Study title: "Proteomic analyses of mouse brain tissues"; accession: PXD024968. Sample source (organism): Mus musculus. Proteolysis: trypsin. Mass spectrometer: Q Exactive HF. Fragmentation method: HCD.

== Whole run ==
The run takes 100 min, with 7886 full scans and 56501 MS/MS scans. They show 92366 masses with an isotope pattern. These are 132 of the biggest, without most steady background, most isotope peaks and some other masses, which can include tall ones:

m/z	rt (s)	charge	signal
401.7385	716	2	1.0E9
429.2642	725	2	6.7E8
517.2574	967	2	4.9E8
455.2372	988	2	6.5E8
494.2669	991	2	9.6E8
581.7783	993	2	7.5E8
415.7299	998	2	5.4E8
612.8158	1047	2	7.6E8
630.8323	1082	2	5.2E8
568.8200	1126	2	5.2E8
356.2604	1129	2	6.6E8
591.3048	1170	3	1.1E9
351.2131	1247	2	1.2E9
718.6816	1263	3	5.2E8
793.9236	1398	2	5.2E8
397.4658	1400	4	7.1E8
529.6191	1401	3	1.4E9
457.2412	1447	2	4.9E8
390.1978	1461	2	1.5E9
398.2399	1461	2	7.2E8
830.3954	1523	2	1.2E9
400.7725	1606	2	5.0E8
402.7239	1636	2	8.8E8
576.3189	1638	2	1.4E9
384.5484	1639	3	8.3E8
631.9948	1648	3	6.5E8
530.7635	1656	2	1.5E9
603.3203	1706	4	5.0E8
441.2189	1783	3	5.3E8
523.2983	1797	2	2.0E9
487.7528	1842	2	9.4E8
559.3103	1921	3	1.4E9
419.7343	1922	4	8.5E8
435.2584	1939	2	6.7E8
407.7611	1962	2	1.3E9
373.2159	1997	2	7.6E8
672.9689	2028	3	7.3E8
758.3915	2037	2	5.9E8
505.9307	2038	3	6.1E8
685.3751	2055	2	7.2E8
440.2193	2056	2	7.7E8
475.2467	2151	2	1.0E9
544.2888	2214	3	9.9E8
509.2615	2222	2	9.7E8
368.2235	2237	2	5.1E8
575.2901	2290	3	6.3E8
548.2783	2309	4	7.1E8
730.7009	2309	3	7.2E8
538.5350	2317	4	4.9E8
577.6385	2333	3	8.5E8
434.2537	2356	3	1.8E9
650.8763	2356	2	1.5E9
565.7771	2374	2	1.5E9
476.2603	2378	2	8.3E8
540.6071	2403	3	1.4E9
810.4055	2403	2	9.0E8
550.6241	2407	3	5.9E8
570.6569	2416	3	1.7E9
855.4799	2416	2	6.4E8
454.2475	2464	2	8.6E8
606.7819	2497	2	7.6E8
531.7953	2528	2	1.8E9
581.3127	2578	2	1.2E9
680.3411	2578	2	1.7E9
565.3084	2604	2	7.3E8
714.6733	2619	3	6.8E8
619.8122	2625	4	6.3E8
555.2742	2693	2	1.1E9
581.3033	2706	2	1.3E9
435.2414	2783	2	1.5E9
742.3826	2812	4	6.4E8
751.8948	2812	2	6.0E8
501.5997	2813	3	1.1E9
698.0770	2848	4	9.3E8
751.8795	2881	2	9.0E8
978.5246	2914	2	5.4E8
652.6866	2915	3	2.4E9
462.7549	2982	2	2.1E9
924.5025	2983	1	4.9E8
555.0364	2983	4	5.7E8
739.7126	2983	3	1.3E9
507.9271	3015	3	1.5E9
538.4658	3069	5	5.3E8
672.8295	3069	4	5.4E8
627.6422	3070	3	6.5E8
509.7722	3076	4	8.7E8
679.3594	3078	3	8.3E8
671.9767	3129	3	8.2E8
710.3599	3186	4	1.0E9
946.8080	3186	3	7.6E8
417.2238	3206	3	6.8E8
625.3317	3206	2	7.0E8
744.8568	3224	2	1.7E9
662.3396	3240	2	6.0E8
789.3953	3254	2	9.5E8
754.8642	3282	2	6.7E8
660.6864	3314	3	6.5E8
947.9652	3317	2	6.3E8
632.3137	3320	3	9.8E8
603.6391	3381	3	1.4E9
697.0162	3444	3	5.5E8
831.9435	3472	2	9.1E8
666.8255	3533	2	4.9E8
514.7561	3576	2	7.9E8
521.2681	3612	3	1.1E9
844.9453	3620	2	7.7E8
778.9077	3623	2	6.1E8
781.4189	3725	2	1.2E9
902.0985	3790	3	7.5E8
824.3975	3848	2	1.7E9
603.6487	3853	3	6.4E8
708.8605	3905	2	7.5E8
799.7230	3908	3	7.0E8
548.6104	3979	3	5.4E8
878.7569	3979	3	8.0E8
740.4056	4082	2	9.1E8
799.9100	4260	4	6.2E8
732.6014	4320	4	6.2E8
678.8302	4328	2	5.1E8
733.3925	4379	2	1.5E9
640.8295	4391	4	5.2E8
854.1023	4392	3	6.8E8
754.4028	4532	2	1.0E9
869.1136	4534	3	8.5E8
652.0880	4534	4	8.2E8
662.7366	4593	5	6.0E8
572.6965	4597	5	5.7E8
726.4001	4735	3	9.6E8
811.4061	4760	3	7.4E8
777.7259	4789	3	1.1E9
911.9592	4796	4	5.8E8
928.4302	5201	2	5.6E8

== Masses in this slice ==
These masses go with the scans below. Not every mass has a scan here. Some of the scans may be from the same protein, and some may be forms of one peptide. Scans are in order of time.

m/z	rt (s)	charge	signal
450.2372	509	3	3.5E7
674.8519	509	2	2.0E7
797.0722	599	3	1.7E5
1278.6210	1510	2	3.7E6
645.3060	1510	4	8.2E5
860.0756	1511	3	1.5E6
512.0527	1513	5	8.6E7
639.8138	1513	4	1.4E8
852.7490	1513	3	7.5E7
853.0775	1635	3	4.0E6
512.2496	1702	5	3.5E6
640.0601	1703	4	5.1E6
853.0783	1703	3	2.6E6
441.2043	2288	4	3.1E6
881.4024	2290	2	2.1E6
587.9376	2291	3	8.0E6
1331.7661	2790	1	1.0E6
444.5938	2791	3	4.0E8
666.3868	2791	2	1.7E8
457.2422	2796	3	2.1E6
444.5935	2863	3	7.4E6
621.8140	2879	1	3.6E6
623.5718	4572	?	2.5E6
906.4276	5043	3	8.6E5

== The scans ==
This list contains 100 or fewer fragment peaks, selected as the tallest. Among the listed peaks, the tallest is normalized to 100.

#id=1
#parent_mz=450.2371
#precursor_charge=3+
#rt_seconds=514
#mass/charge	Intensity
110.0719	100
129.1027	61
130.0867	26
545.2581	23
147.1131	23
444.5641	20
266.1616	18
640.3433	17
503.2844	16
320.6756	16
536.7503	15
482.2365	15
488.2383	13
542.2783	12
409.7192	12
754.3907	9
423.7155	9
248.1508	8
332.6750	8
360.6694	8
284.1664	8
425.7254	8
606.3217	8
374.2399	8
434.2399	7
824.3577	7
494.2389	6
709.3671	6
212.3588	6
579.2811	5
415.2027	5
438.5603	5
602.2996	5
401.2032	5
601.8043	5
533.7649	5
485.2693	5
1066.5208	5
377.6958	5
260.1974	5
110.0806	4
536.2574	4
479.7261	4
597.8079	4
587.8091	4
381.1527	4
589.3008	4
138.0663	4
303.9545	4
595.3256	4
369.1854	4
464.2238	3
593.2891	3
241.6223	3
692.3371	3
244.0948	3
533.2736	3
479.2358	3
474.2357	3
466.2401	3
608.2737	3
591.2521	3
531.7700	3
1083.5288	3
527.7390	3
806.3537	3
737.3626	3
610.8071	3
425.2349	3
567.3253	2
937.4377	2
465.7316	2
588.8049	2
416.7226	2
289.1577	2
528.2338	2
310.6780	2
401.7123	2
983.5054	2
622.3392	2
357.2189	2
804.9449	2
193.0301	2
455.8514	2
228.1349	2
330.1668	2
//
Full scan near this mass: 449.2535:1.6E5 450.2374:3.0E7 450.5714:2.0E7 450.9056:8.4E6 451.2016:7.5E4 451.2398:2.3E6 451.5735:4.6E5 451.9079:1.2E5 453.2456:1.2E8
Proposed peptides:
1) HKTDLNHENLK	very strong
Protein: Creatine kinase M-type (Ckm, P07310)
Fragment ions: 110.0719: immonium H, 129.1027: y1-H2O, 130.0867: y1-NH3, 545.2581: b9^2+, 147.1131: y1, 444.5641: p-NH3^3+, 266.1616: b2, 640.3433: y5, 503.2844: y4, 320.6756: y5^2+, 536.7503: b9-NH3^2+, 482.2365: b4, 488.2383: b8^2+, 542.2783: y9^2+, 754.3907: y6, 423.7155: b7^2+, 248.1508: b2-H2O, 425.7254: y7-NH3^2+, 606.3217: y10^2+, 374.2399: y3, 434.2399: y7^2+, 494.2389: int(LNHE), 709.3671: b6, 415.2027: b7-NH3^2+, 601.8043: b10^2+, 533.7649: y9-NH3^2+, 485.2693: y4-H2O, 1066.5208: y9-NH3, 377.6958: y6^2+, 260.1974: y2, 536.2574: b9-H2O^2+, 479.7261: b8-NH3^2+, 597.8079: y10-NH3^2+, 381.1527: int(NHE), 595.3256: b5, 369.1854: y6-NH3^2+, 464.2238: b4-H2O, 593.2891: b10-NH3^2+, 241.6223: b4^2+, 692.3371: b6-NH3, 244.0948: int(EN), 533.2736: y9-H2O^2+, 479.2358: b8-H2O^2+, 737.3626: y6-NH3, 425.2349: y7-H2O^2+, 567.3253: a5, 289.1577: b5-H2O^2+, 622.3392: y5-H2O, 357.2189: y3-NH3, 228.1349: int(LN), 330.1668: int(TDL)

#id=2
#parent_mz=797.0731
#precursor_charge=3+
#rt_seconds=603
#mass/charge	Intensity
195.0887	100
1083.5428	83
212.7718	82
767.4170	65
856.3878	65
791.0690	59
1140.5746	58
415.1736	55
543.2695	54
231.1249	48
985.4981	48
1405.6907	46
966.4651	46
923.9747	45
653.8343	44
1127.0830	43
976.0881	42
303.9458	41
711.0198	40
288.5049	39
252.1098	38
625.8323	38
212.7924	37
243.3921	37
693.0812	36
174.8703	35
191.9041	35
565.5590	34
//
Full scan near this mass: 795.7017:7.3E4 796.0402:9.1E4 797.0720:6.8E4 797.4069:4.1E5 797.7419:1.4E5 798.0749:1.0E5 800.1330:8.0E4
Proposed peptides:
1) HGGYKPTDKH[Carbamidomethyl]KTDLNHENLK	very weak
2) HGGYKPTDKHK[Carbamidomethyl]TDLNHENLK	very weak
3) HGGYKPTDK[Carbamidomethyl]HKTDLNHENLK	very weak
4) HGGYKPTDKHKTDLNH[Carbamidomethyl]ENLK	very weak
Protein: Creatine kinase M-type (Ckm, P07310), if the peptide is right
Fragment ions for the leading candidate: 195.0887: b2, 1083.5428: y9, 767.4170: y12^2+, 856.3878: b8, 791.0690: p-H2O^3+, 415.1736: b4, 543.2695: b5, 966.4651: b9-H2O, 923.9747: y15^2+, 653.8343: b11^2+, 252.1098: b3

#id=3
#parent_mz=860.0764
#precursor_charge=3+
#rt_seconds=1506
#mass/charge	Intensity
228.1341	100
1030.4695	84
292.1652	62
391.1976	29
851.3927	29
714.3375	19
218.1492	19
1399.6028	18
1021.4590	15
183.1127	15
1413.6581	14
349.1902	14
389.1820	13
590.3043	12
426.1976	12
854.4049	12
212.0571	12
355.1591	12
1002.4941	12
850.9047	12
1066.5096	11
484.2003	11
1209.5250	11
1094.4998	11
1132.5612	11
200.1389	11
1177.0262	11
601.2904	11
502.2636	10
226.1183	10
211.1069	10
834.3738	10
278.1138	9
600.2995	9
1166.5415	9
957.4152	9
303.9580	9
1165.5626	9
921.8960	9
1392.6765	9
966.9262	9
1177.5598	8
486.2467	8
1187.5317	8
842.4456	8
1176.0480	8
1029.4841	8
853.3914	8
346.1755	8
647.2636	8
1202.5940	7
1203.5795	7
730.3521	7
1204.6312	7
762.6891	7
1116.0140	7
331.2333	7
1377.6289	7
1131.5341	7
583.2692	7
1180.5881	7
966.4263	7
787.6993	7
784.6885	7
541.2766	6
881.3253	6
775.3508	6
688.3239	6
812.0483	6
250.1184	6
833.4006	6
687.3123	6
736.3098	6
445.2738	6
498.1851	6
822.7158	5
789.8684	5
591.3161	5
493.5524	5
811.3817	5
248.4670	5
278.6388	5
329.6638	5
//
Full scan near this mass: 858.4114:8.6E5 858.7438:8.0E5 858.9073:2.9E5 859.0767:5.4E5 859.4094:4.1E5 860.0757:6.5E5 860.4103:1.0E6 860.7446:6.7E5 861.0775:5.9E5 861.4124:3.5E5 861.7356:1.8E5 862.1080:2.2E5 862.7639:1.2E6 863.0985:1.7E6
Proposed peptides:
1) LNYKPQEEYPDLSKHNNHMAK with a sodium ion in place of a proton (+21.982 Da); the site is not settled	strong
Protein: Creatine kinase M-type (Ckm, P07310)
Fragment ions: 228.1341: b2, 1030.4695: y17^2+, 292.1652: int(YK), 391.1976: b3, 851.3927: y7, 714.3375: y6, 218.1492: y2, 1399.6028: b11, 1021.4590: y17-H2O^2+, 1413.6581: y12, 349.1902: y3, 590.3043: y10^2+, 426.1976: y7^2+, 854.4049: p-NH3^3+, 355.1591: int(PQE), 1002.4941: b8, 1066.5096: y9, 484.2003: int(PQEE), 1094.4998: y18^2+, 200.1389: a2, 502.2636: b4-NH3, 226.1183: int(PQ), 211.1069: b2-NH3, 834.3738: y7-NH3, 278.1138: int(NY), 600.2995: y5, 1165.5626: b9, 486.2467: y4, 1176.0480: y19^2+, 853.3914: y14^2+, 647.2636: int(PQEEY), 583.2692: b9^2+, 250.1184: int(NY-CO)

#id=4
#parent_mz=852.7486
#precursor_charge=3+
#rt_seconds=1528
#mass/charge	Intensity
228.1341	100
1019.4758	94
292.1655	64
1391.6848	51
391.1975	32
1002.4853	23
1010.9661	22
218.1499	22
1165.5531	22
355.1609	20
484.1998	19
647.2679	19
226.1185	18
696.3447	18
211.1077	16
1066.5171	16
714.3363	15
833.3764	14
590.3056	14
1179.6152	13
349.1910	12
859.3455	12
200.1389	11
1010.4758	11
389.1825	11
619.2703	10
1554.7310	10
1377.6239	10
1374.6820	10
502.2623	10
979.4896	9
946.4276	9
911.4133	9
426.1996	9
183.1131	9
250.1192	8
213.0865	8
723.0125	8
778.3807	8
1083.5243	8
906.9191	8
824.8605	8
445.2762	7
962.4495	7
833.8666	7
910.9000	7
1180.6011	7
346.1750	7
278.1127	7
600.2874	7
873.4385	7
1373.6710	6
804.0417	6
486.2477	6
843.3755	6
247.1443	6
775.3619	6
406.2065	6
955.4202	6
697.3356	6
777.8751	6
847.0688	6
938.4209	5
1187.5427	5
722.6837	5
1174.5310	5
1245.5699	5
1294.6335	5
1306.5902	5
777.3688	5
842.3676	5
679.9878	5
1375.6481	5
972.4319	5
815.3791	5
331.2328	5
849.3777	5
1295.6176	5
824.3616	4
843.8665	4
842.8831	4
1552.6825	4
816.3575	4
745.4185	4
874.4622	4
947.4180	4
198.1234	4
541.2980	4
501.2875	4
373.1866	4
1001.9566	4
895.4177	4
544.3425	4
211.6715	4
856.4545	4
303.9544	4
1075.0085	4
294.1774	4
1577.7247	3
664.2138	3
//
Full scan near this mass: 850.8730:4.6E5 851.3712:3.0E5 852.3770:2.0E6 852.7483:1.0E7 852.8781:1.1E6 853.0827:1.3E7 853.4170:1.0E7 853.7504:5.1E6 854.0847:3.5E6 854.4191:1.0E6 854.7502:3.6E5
Relative to scan 3, the neutral mass is about 21.98 Da lighter. Shared peaks include that scan's y2, y3, y4, y5, y6, y7^2+, y9 and y10^2+. Shifted by that mass, divided by the ion's charge: that scan's b11 to 1377.6239, y12 to 1391.6848, y17^2+ to 1019.4758, y18^2+ to 1083.5243.
Proposed peptides:
1) LNYKPQEEYPDLSKHNNHMAK	very strong
Protein: Creatine kinase M-type (Ckm, P07310)
Fragment ions: 228.1341: b2, 1019.4758: y17^2+, 292.1655: int(YK), 1391.6848: y12, 391.1975: b3, 1002.4853: b8, 1010.9661: y17-NH3^2+, 218.1499: y2, 1165.5531: b9, 355.1609: int(PQE), 484.1998: int(PQEE), 647.2679: int(PQEEY), 226.1185: int(PQ), 696.3447: y12^2+, 211.1077: b2-NH3, 1066.5171: y9, 714.3363: y6, 590.3056: y10^2+, 1179.6152: y10, 349.1910: y3, 200.1389: a2, 1010.4758: y17-H2O^2+, 1554.7310: y13, 1377.6239: b11, 1374.6820: y12-H2O isotope, 502.2623: b4-NH3, 979.4896: y8, 426.1996: y7^2+, 250.1192: int(NY-CO), 213.0865: int(PD), 723.0125: y18^3+ isotope, 778.3807: y13^2+ isotope, 1083.5243: y18^2+, 906.9191: y15^2+, 962.4495: y8-NH3, 278.1127: int(NY), 600.2874: y5, 873.4385: b7, 1373.6710: y12-H2O, 486.2477: y4, 406.2065: int(NYK), 777.8751: y13^2+, 847.0688: p-NH3^3+, 722.6837: y18^3+, 1245.5699: b10-NH3, 1294.6335: y11, 198.1234: int(PQ-CO), 541.2980: int(PDLSK), 501.2875: b4-H2O, 373.1866: b3-H2O, 1075.0085: y18-NH3^2+, 1577.7247: b13

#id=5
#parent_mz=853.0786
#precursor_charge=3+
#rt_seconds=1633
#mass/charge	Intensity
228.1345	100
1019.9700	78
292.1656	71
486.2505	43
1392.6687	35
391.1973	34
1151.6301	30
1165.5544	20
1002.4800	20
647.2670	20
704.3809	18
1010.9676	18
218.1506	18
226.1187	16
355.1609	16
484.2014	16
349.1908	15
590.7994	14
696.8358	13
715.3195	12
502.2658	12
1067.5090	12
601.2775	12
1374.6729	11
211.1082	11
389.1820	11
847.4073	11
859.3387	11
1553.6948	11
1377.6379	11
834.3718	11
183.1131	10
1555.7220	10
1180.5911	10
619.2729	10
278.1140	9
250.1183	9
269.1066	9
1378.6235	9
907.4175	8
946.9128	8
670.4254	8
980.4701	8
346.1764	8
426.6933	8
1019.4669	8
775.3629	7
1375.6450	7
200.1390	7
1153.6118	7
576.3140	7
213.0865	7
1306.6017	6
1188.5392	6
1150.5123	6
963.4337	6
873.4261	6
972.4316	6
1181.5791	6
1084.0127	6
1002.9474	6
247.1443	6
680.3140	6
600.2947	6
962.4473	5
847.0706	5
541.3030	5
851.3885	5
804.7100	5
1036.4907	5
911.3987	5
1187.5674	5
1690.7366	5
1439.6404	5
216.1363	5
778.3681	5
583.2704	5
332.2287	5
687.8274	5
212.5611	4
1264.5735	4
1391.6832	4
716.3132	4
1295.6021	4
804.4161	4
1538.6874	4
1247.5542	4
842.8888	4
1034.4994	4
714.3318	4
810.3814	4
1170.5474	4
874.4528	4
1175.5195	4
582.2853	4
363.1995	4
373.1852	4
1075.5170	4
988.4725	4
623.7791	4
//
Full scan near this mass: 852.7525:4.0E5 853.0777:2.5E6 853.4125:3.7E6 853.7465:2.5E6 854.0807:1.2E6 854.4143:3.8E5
Compared with scan 4, this peptide measures about 0.99 Da heavier. The peaks in common include that scan's b2, b3, b8, b9, b11, y2, y3 and y4. Shifted by that mass, divided by the ion's charge: that scan's y5 to 601.2775, y6 to 715.3195, y7^2+ to 426.6933, y8 to 980.4701, y9 to 1067.5090.
Proposed peptides:
1) LNYKPQEEYPDLSKHNN[Deamidated]HMAK	moderate
2) LNYKPQEEYPDLSKHN[Deamidated]NHMAK	very weak
Protein: Creatine kinase M-type (Ckm, P07310)
Fragment ions for the leading candidate: 228.1345: b2, 1019.9700: y17^2+, 292.1656: int(YK), 486.2505: y4, 1392.6687: y12, 391.1973: b3, 1165.5544: b9, 1002.4800: b8, 647.2670: int(PQEEY), 1010.9676: y17-H2O^2+, 218.1506: y2, 226.1187: int(PQ), 355.1609: int(PQE), 484.2014: int(PQEE), 349.1908: y3, 590.7994: y10^2+, 696.8358: y12^2+, 715.3195: y6, 502.2658: b4-NH3, 1067.5090: y9, 601.2775: y5, 1374.6729: y12-H2O, 211.1082: b2-NH3, 847.4073: p-NH3^3+, 1377.6379: b11, 834.3718: y14-NH3^2+, 1555.7220: y13, 1180.5911: y10, 278.1140: int(NY), 250.1183: int(NY-CO), 269.1066: int(HM), 907.4175: y15^2+, 980.4701: y8, 426.6933: y7^2+, 1375.6450: y12-NH3, 200.1390: a2, 213.0865: int(PD), 1084.0127: y18^2+, 680.3140: b11-H2O^2+, 962.4473: y16-H2O^2+, 847.0706: p-H2O^3+, 1036.4907: b17^2+, 216.1363: int(SK), 778.3681: y13^2+, 687.8274: y12-H2O^2+, 1295.6021: y11, 842.8888: y14^2+, 1170.5474: b19^2+, 582.2853: y10-NH3^2+, 363.1995: a3, 373.1852: b3-H2O, 1075.5170: y18-NH3^2+

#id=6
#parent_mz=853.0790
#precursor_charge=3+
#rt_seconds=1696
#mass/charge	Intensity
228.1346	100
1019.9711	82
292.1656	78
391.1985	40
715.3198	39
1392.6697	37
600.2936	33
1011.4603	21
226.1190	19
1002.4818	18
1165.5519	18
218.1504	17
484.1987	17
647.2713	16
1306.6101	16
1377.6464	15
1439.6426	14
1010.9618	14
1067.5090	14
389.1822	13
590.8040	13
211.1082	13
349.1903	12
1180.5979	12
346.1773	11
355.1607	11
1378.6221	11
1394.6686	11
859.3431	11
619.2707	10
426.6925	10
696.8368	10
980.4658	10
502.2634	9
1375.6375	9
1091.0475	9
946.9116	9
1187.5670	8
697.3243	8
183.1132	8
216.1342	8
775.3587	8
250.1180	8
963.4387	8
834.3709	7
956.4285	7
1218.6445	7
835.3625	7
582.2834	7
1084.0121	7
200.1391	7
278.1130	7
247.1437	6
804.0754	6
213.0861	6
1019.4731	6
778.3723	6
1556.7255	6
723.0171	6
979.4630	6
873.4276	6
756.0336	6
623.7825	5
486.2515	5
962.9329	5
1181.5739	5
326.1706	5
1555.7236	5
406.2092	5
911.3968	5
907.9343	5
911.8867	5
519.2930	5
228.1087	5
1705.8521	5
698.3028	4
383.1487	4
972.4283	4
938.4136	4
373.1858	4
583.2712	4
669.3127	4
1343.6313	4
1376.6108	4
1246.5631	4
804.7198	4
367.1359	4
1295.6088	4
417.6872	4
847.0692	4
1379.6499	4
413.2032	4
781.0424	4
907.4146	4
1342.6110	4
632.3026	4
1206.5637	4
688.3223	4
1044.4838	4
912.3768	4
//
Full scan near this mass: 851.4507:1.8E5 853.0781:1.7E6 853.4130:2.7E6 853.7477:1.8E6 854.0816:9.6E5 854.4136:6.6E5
Relative to scan 4, this peptide measures about 0.99 Da heavier. Shared peaks include scan 4's b3, b8, b9, b11, y2, y3, y4 and y5. Shifted by that mass, divided by the ion's charge: that scan's y6 to 715.3198, y7^2+ to 426.6925, y8 to 980.4658, y9 to 1067.5090, y10 to 1180.5979.
Proposed peptides:
1) LNYKPQEEYPDLSKHN[Deamidated]NHMAK	strong
Protein: Creatine kinase M-type (Ckm, P07310)
Fragment ions: 228.1346: b2, 1019.9711: y17^2+, 292.1656: int(YK), 391.1985: b3, 715.3198: y6, 1392.6697: y12, 600.2936: y5, 1011.4603: y17-NH3^2+, 226.1190: int(PQ), 1002.4818: b8, 1165.5519: b9, 218.1504: y2, 647.2713: int(PQEEY), 1377.6464: b11, 1010.9618: y17-H2O^2+, 1067.5090: y9, 590.8040: y10^2+, 211.1082: b2-NH3, 349.1903: y3, 1180.5979: y10, 355.1607: int(PQE), 426.6925: y7^2+, 696.8368: y12^2+, 980.4658: y8, 502.2634: b4-NH3, 1375.6375: y12-NH3, 216.1342: int(SK), 250.1180: int(NY-CO), 963.4387: y8-NH3, 834.3709: y14-NH3^2+, 835.3625: y7-NH3, 582.2834: y10-NH3^2+, 1084.0121: y18^2+, 200.1391: a2, 278.1130: int(NY), 213.0861: int(PD), 778.3723: y13^2+, 1556.7255: y13 isotope, 723.0171: y18^3+, 979.4630: b16^2+, 486.2515: y4, 962.9329: y16-NH3^2+, 326.1706: int(PDL), 1555.7236: y13, 406.2092: int(NYK), 519.2930: b4, 1705.8521: b14, 698.3028: y6-NH3, 383.1487: int(NHM), 373.1858: b3-H2O, 583.2712: b9^2+, 367.1359: int(HN[Deamidated]N), 1295.6088: y11, 847.0692: p-H2O^3+, 413.2032: int(PDLS), 907.4146: y15^2+, 688.3223: y12-NH3^2+

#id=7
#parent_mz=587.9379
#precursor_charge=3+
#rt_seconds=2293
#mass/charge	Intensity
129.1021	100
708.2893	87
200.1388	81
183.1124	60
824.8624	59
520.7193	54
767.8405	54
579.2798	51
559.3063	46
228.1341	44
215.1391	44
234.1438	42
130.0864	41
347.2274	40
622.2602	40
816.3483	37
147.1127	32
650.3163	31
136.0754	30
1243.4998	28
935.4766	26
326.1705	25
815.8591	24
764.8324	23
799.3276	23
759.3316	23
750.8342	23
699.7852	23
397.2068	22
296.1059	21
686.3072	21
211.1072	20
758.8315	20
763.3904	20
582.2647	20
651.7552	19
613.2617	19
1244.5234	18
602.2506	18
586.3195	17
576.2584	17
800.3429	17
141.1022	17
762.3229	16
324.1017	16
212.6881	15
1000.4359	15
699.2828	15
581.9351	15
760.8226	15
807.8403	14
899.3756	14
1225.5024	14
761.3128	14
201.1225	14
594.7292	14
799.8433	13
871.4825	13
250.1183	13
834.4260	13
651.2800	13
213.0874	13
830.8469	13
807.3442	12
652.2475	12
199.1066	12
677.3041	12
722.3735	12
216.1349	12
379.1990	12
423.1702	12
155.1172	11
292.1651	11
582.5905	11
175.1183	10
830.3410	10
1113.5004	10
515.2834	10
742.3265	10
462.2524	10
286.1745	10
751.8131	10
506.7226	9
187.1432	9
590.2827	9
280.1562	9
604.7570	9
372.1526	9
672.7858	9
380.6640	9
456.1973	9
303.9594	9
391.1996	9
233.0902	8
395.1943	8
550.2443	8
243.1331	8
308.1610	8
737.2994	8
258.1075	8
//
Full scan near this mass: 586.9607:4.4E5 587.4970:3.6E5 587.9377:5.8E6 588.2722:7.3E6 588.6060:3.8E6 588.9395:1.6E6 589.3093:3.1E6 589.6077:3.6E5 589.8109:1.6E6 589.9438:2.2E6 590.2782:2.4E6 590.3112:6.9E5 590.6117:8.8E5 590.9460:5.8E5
Compared with scan 4, the neutral mass is about 794.43 Da lighter. Recurring here: scan 4's b2 and b3. Shifted by that mass, divided by the ion's charge: scan 4's y17^2+ to 622.2602 (y10^2+ here), y18^2+ to 686.3072 (y11^2+ here).
Proposed peptides:
1) LNYKPQEEYPDLSK plus a calcium ion in place of two protons (+37.947 Da), site not determined	strong
Protein: Creatine kinase M-type (Ckm, P07310)
Fragment ions: 129.1021: y1-H2O, 708.2893: b11^2+, 200.1388: a2, 183.1124: int(LS-H2O), 824.8624: y13^2+, 520.7193: b8^2+, 767.8405: y12^2+, 559.3063: y5, 228.1341: b2, 234.1438: y2, 130.0864: y1-NH3, 347.2274: y3, 622.2602: y10^2+, 816.3483: y13-NH3^2+, 147.1127: y1, 136.0754: immonium Y, 1243.4998: y10, 326.1705: int(PDL), 815.8591: y13-H2O^2+, 764.8324: b12^2+, 759.3316: y12-NH3^2+, 699.7852: b11-NH3^2+, 686.3072: y11^2+, 211.1072: b2-NH3, 758.8315: y12-H2O^2+, 582.2647: p-NH3^3+, 613.2617: y10-H2O^2+, 602.2506: b9^2+, 800.3429: b13-NH3^2+ isotope, 699.2828: b11-H2O^2+, 581.9351: p-H2O^3+, 1225.5024: y10-H2O, 201.1225: int(LS), 799.8433: b13-NH3^2+, 213.0874: int(PD), 677.3041: y11-H2O^2+, 722.3735: y6, 216.1349: y2-H2O, 292.1651: int(YK), 462.2524: y4, 280.1562: y5^2+, 391.1996: b3, 550.2443: y13^3+, 258.1075: int(QE)

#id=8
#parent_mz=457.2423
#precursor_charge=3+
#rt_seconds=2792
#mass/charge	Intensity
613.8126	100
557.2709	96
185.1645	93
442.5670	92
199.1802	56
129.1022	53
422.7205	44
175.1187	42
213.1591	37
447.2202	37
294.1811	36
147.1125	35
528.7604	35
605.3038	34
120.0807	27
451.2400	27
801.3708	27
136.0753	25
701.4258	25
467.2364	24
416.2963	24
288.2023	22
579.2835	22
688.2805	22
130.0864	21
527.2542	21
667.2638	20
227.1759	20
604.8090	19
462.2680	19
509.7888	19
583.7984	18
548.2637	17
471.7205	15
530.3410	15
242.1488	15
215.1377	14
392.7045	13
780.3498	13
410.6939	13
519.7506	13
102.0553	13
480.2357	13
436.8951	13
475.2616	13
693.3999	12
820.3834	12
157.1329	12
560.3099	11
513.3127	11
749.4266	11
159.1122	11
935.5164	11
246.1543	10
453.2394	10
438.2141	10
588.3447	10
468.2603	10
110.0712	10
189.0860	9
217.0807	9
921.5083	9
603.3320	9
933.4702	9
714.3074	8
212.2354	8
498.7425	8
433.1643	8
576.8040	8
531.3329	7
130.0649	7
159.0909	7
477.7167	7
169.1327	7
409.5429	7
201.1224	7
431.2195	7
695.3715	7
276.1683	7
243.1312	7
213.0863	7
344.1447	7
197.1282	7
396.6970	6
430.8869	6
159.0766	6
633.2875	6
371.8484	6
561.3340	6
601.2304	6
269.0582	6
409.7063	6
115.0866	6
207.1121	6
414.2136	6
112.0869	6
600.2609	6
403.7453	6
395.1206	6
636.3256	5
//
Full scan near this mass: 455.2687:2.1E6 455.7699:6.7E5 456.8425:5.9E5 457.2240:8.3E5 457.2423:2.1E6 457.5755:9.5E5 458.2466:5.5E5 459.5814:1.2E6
Proposed peptides:
1) VLTPDLYNKLR with a calcium ion in place of two protons (+37.947 Da); the site is not settled	strong
Protein: Creatine kinase M-type (Ckm, P07310)
Fragment ions: 185.1645: a2, 175.1187: y1, 213.1591: b2, 528.7604: y8^2+, 451.2400: p-H2O^3+, 136.0753: immonium Y, 416.2963: y3, 288.2023: y2, 579.2835: y9^2+, 471.7205: y7-NH3^2+, 530.3410: y4, 519.7506: y8-H2O^2+, 480.2357: y7^2+, 693.3999: y5, 513.3127: y4-NH3, 112.0869: immonium R-NH3, 403.7453: y6^2+

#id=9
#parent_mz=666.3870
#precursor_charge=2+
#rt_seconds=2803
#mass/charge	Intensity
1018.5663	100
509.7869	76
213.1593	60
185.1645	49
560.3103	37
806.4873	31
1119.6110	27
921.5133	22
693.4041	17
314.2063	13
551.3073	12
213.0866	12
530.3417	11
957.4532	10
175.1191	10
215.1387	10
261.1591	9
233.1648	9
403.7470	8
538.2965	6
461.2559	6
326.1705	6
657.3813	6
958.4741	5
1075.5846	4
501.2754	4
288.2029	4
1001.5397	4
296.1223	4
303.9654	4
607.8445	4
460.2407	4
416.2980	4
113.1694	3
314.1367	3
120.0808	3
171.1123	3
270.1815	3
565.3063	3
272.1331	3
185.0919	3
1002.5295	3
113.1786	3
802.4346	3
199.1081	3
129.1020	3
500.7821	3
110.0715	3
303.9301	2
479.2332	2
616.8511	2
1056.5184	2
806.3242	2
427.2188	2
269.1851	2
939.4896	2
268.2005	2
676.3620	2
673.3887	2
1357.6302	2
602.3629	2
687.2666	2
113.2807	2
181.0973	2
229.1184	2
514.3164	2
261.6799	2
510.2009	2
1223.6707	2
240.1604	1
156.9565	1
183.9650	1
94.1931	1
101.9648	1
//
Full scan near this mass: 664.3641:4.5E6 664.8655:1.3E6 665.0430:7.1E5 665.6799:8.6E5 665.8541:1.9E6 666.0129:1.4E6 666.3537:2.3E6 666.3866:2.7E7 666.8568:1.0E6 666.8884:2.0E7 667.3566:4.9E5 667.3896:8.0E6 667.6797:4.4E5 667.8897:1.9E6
Compared with scan 8, this peptide measures about 37.95 Da lighter. The peaks in common include that scan's b2, y1, y2, y3, y4, y5 and y6^2+. Moved by the same mass, divided by the ion's charge: that scan's y7^2+ to 461.2559, y8^2+ to 509.7869, y9^2+ to 560.3103.
Proposed peptides:
1) VLTPDLYNKLR	very strong
Protein: Creatine kinase M-type (Ckm, P07310)
Fragment ions: 1018.5663: y8, 509.7869: y8^2+, 213.1593: b2, 185.1645: a2, 560.3103: y9^2+, 806.4873: y6, 1119.6110: y9, 921.5133: y7, 693.4041: y5, 314.2063: b3, 551.3073: y9-H2O^2+, 213.0866: int(PD), 530.3417: y4, 175.1191: y1, 215.1387: int(LT), 403.7470: y6^2+, 461.2559: y7^2+, 326.1705: int(PDL), 657.3813: p-H2O^2+, 501.2754: y8-NH3^2+, 288.2029: y2, 1001.5397: y8-NH3, 296.1223: int(TPD-H2O), 607.8445: y10-H2O^2+, 416.2980: y3, 314.1367: int(TPD), 171.1123: int(TP-CO), 185.0919: int(PD-CO), 802.4346: b7, 199.1081: int(TP), 500.7821: y8-H2O^2+, 616.8511: y10^2+, 427.2188: int(LTPD), 181.0973: int(TP-H2O), 229.1184: int(DL)

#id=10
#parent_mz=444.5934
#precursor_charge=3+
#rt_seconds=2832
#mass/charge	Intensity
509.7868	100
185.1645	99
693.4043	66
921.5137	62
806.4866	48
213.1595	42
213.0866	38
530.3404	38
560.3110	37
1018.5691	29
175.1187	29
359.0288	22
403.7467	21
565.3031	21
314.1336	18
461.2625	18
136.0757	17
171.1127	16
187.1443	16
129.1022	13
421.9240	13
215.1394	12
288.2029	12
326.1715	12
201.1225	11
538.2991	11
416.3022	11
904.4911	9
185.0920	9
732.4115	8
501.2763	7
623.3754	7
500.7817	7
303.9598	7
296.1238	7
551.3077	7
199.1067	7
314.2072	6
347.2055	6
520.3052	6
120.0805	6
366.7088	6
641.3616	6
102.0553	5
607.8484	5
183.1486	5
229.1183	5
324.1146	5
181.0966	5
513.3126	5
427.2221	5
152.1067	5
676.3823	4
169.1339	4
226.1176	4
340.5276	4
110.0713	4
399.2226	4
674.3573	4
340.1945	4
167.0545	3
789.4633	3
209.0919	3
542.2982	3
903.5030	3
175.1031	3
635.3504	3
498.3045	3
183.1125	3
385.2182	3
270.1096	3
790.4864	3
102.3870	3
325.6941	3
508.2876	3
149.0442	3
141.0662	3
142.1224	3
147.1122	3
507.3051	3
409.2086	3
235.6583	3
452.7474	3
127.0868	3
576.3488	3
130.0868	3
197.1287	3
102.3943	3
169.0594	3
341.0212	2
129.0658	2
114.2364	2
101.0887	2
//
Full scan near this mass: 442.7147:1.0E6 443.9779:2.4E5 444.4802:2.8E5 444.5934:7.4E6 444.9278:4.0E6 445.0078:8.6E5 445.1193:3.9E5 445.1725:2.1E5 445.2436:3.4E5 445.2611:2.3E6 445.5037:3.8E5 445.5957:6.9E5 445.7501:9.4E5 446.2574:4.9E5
Same neutral mass as scan 9, at another charge and at about the same time. Shared peaks include scan 9's y5, y6, y6^2+, y7, y7^2+, y8, y8^2+ and y9^2+.
Proposed peptides:
1) VLTPDLYNKLR	very strong
Protein: Creatine kinase M-type (Ckm, P07310)
Fragment ions: 509.7868: y8^2+, 185.1645: a2, 693.4043: y5, 921.5137: y7, 806.4866: y6, 213.1595: b2, 213.0866: int(PD), 530.3404: y4, 560.3110: y9^2+, 1018.5691: y8, 175.1187: y1, 403.7467: y6^2+, 314.1336: int(TPD), 461.2625: y7^2+, 136.0757: immonium Y, 171.1127: int(TP-CO), 187.1443: int(LT-CO), 215.1394: int(LT), 288.2029: y2, 326.1715: int(PDL), 201.1225: int(DL-CO), 416.3022: y3, 904.4911: y7-NH3, 185.0920: int(PD-CO), 501.2763: y8-NH3^2+, 500.7817: y8-H2O^2+, 296.1238: int(TPD-H2O), 551.3077: y9-H2O^2+, 199.1067: int(TP), 314.2072: b3, 347.2055: y5^2+, 607.8484: y10-H2O^2+, 229.1183: int(DL), 181.0966: int(TP-H2O), 513.3126: y4-NH3, 676.3823: y5-NH3, 340.5276: y8^3+ isotope, 340.1945: y8^3+, 789.4633: y6-NH3, 903.5030: y7-H2O, 452.7474: y7-NH3^2+, 197.1287: int(LT-H2O)

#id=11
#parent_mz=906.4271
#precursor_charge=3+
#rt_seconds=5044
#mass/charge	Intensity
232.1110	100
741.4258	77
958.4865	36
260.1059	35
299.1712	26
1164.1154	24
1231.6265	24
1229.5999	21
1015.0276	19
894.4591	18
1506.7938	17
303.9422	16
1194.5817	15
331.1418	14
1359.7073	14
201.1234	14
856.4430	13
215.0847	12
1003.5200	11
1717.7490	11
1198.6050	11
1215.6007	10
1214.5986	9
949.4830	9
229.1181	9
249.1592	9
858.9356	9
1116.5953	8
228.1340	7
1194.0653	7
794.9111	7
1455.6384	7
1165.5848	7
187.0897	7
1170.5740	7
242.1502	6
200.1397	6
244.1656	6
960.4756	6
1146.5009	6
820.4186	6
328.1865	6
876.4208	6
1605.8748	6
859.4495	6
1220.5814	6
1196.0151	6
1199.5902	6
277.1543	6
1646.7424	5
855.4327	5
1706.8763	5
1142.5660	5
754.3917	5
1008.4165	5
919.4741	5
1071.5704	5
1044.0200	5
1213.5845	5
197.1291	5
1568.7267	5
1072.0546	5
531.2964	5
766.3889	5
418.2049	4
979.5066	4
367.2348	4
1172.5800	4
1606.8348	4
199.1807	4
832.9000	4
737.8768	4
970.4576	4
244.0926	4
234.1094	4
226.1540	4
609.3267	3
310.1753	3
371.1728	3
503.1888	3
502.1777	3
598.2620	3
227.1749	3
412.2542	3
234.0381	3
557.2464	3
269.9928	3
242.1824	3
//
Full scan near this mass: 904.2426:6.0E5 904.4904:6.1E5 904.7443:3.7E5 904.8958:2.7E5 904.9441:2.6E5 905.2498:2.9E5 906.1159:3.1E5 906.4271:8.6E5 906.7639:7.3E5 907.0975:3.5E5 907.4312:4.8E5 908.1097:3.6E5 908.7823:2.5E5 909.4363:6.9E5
Proposed peptides:
1) C[Carbamidomethyl]VAGDEESYTVFKDLFDPIIQDR	very strong
Protein: Creatine kinase M-type (Ckm, P07310)
Fragment ions: 232.1110: a2, 741.4258: y6, 260.1059: b2, 1231.6265: y10, 1229.5999: y21^2+, 1506.7938: y12, 331.1418: b3, 1359.7073: y11, 201.1234: int(TV), 856.4430: y7, 1003.5200: y8, 1215.6007: y10-NH3 isotope, 1214.5986: y10-NH3, 229.1181: int(DL), 1116.5953: y9, 228.1340: int(VAG), 1194.0653: y20^2+, 794.9111: y13-NH3^2+, 1165.5848: y19^2+, 242.1502: int(IQ), 1605.8748: y13, 1220.5814: y21-H2O^2+, 531.2964: y4, 418.2049: y3, 199.1807: int(II-CO), 244.0926: int(QD), 503.1888: b5, 227.1749: int(II)

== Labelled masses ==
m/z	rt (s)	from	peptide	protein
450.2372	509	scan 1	HKTDLNHENLK	Ckm
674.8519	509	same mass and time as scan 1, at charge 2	HKTDLNHENLK	Ckm
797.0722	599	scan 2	HGGYKPTDKH[Carbamidomethyl]KTDLNHENLK (only a guess)	Ckm, if the peptide is right
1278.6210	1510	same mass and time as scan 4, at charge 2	LNYKPQEEYPDLSKHNNHMAK	Ckm
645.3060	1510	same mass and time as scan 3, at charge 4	LNYKPQEEYPDLSKHNNHMAK + a sodium ion in place of a proton (+21.982 Da) (site open)	Ckm
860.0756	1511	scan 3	LNYKPQEEYPDLSKHNNHMAK with a sodium ion in place of a proton (+21.982 Da); the site is not settled	Ckm
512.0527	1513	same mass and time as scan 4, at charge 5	LNYKPQEEYPDLSKHNNHMAK	Ckm
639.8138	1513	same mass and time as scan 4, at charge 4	LNYKPQEEYPDLSKHNNHMAK	Ckm
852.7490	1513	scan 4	LNYKPQEEYPDLSKHNNHMAK	Ckm
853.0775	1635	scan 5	LNYKPQEEYPDLSKHNN[Deamidated]HMAK (site uncertain)	Ckm
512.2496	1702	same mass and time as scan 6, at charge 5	LNYKPQEEYPDLSKHN[Deamidated]NHMAK	Ckm
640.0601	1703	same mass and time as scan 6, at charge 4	LNYKPQEEYPDLSKHN[Deamidated]NHMAK	Ckm
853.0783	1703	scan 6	LNYKPQEEYPDLSKHN[Deamidated]NHMAK	Ckm
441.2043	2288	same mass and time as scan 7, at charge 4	LNYKPQEEYPDLSK plus a calcium ion in place of two protons (+37.947 Da), site not determined	Ckm
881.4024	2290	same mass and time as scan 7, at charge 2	LNYKPQEEYPDLSK with a calcium ion in place of two protons (+37.947 Da); the site is not settled	Ckm
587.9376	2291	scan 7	LNYKPQEEYPDLSK and a calcium ion in place of two protons (+37.947 Da), position not fixed by the fragments	Ckm
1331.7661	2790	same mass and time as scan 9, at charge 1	VLTPDLYNKLR	Ckm
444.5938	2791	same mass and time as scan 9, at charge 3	VLTPDLYNKLR	Ckm
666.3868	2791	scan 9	VLTPDLYNKLR	Ckm
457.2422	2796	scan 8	VLTPDLYNKLR with a calcium ion in place of two protons (+37.947 Da); the site is not settled	Ckm
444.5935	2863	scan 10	VLTPDLYNKLR	Ckm
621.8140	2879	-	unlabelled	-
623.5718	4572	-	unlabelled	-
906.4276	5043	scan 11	C[Carbamidomethyl]VAGDEESYTVFKDLFDPIIQDR	Ckm

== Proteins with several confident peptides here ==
- Scans 1, 3, 4, 5, 6, 7, 8, 9, 10 and 11: 5 peptides of Creatine kinase M-type (Ckm, P07310). These scans cover residues 12-43, 74-96 and 106-116 of its 381 residues. Scan 2 may belong here too.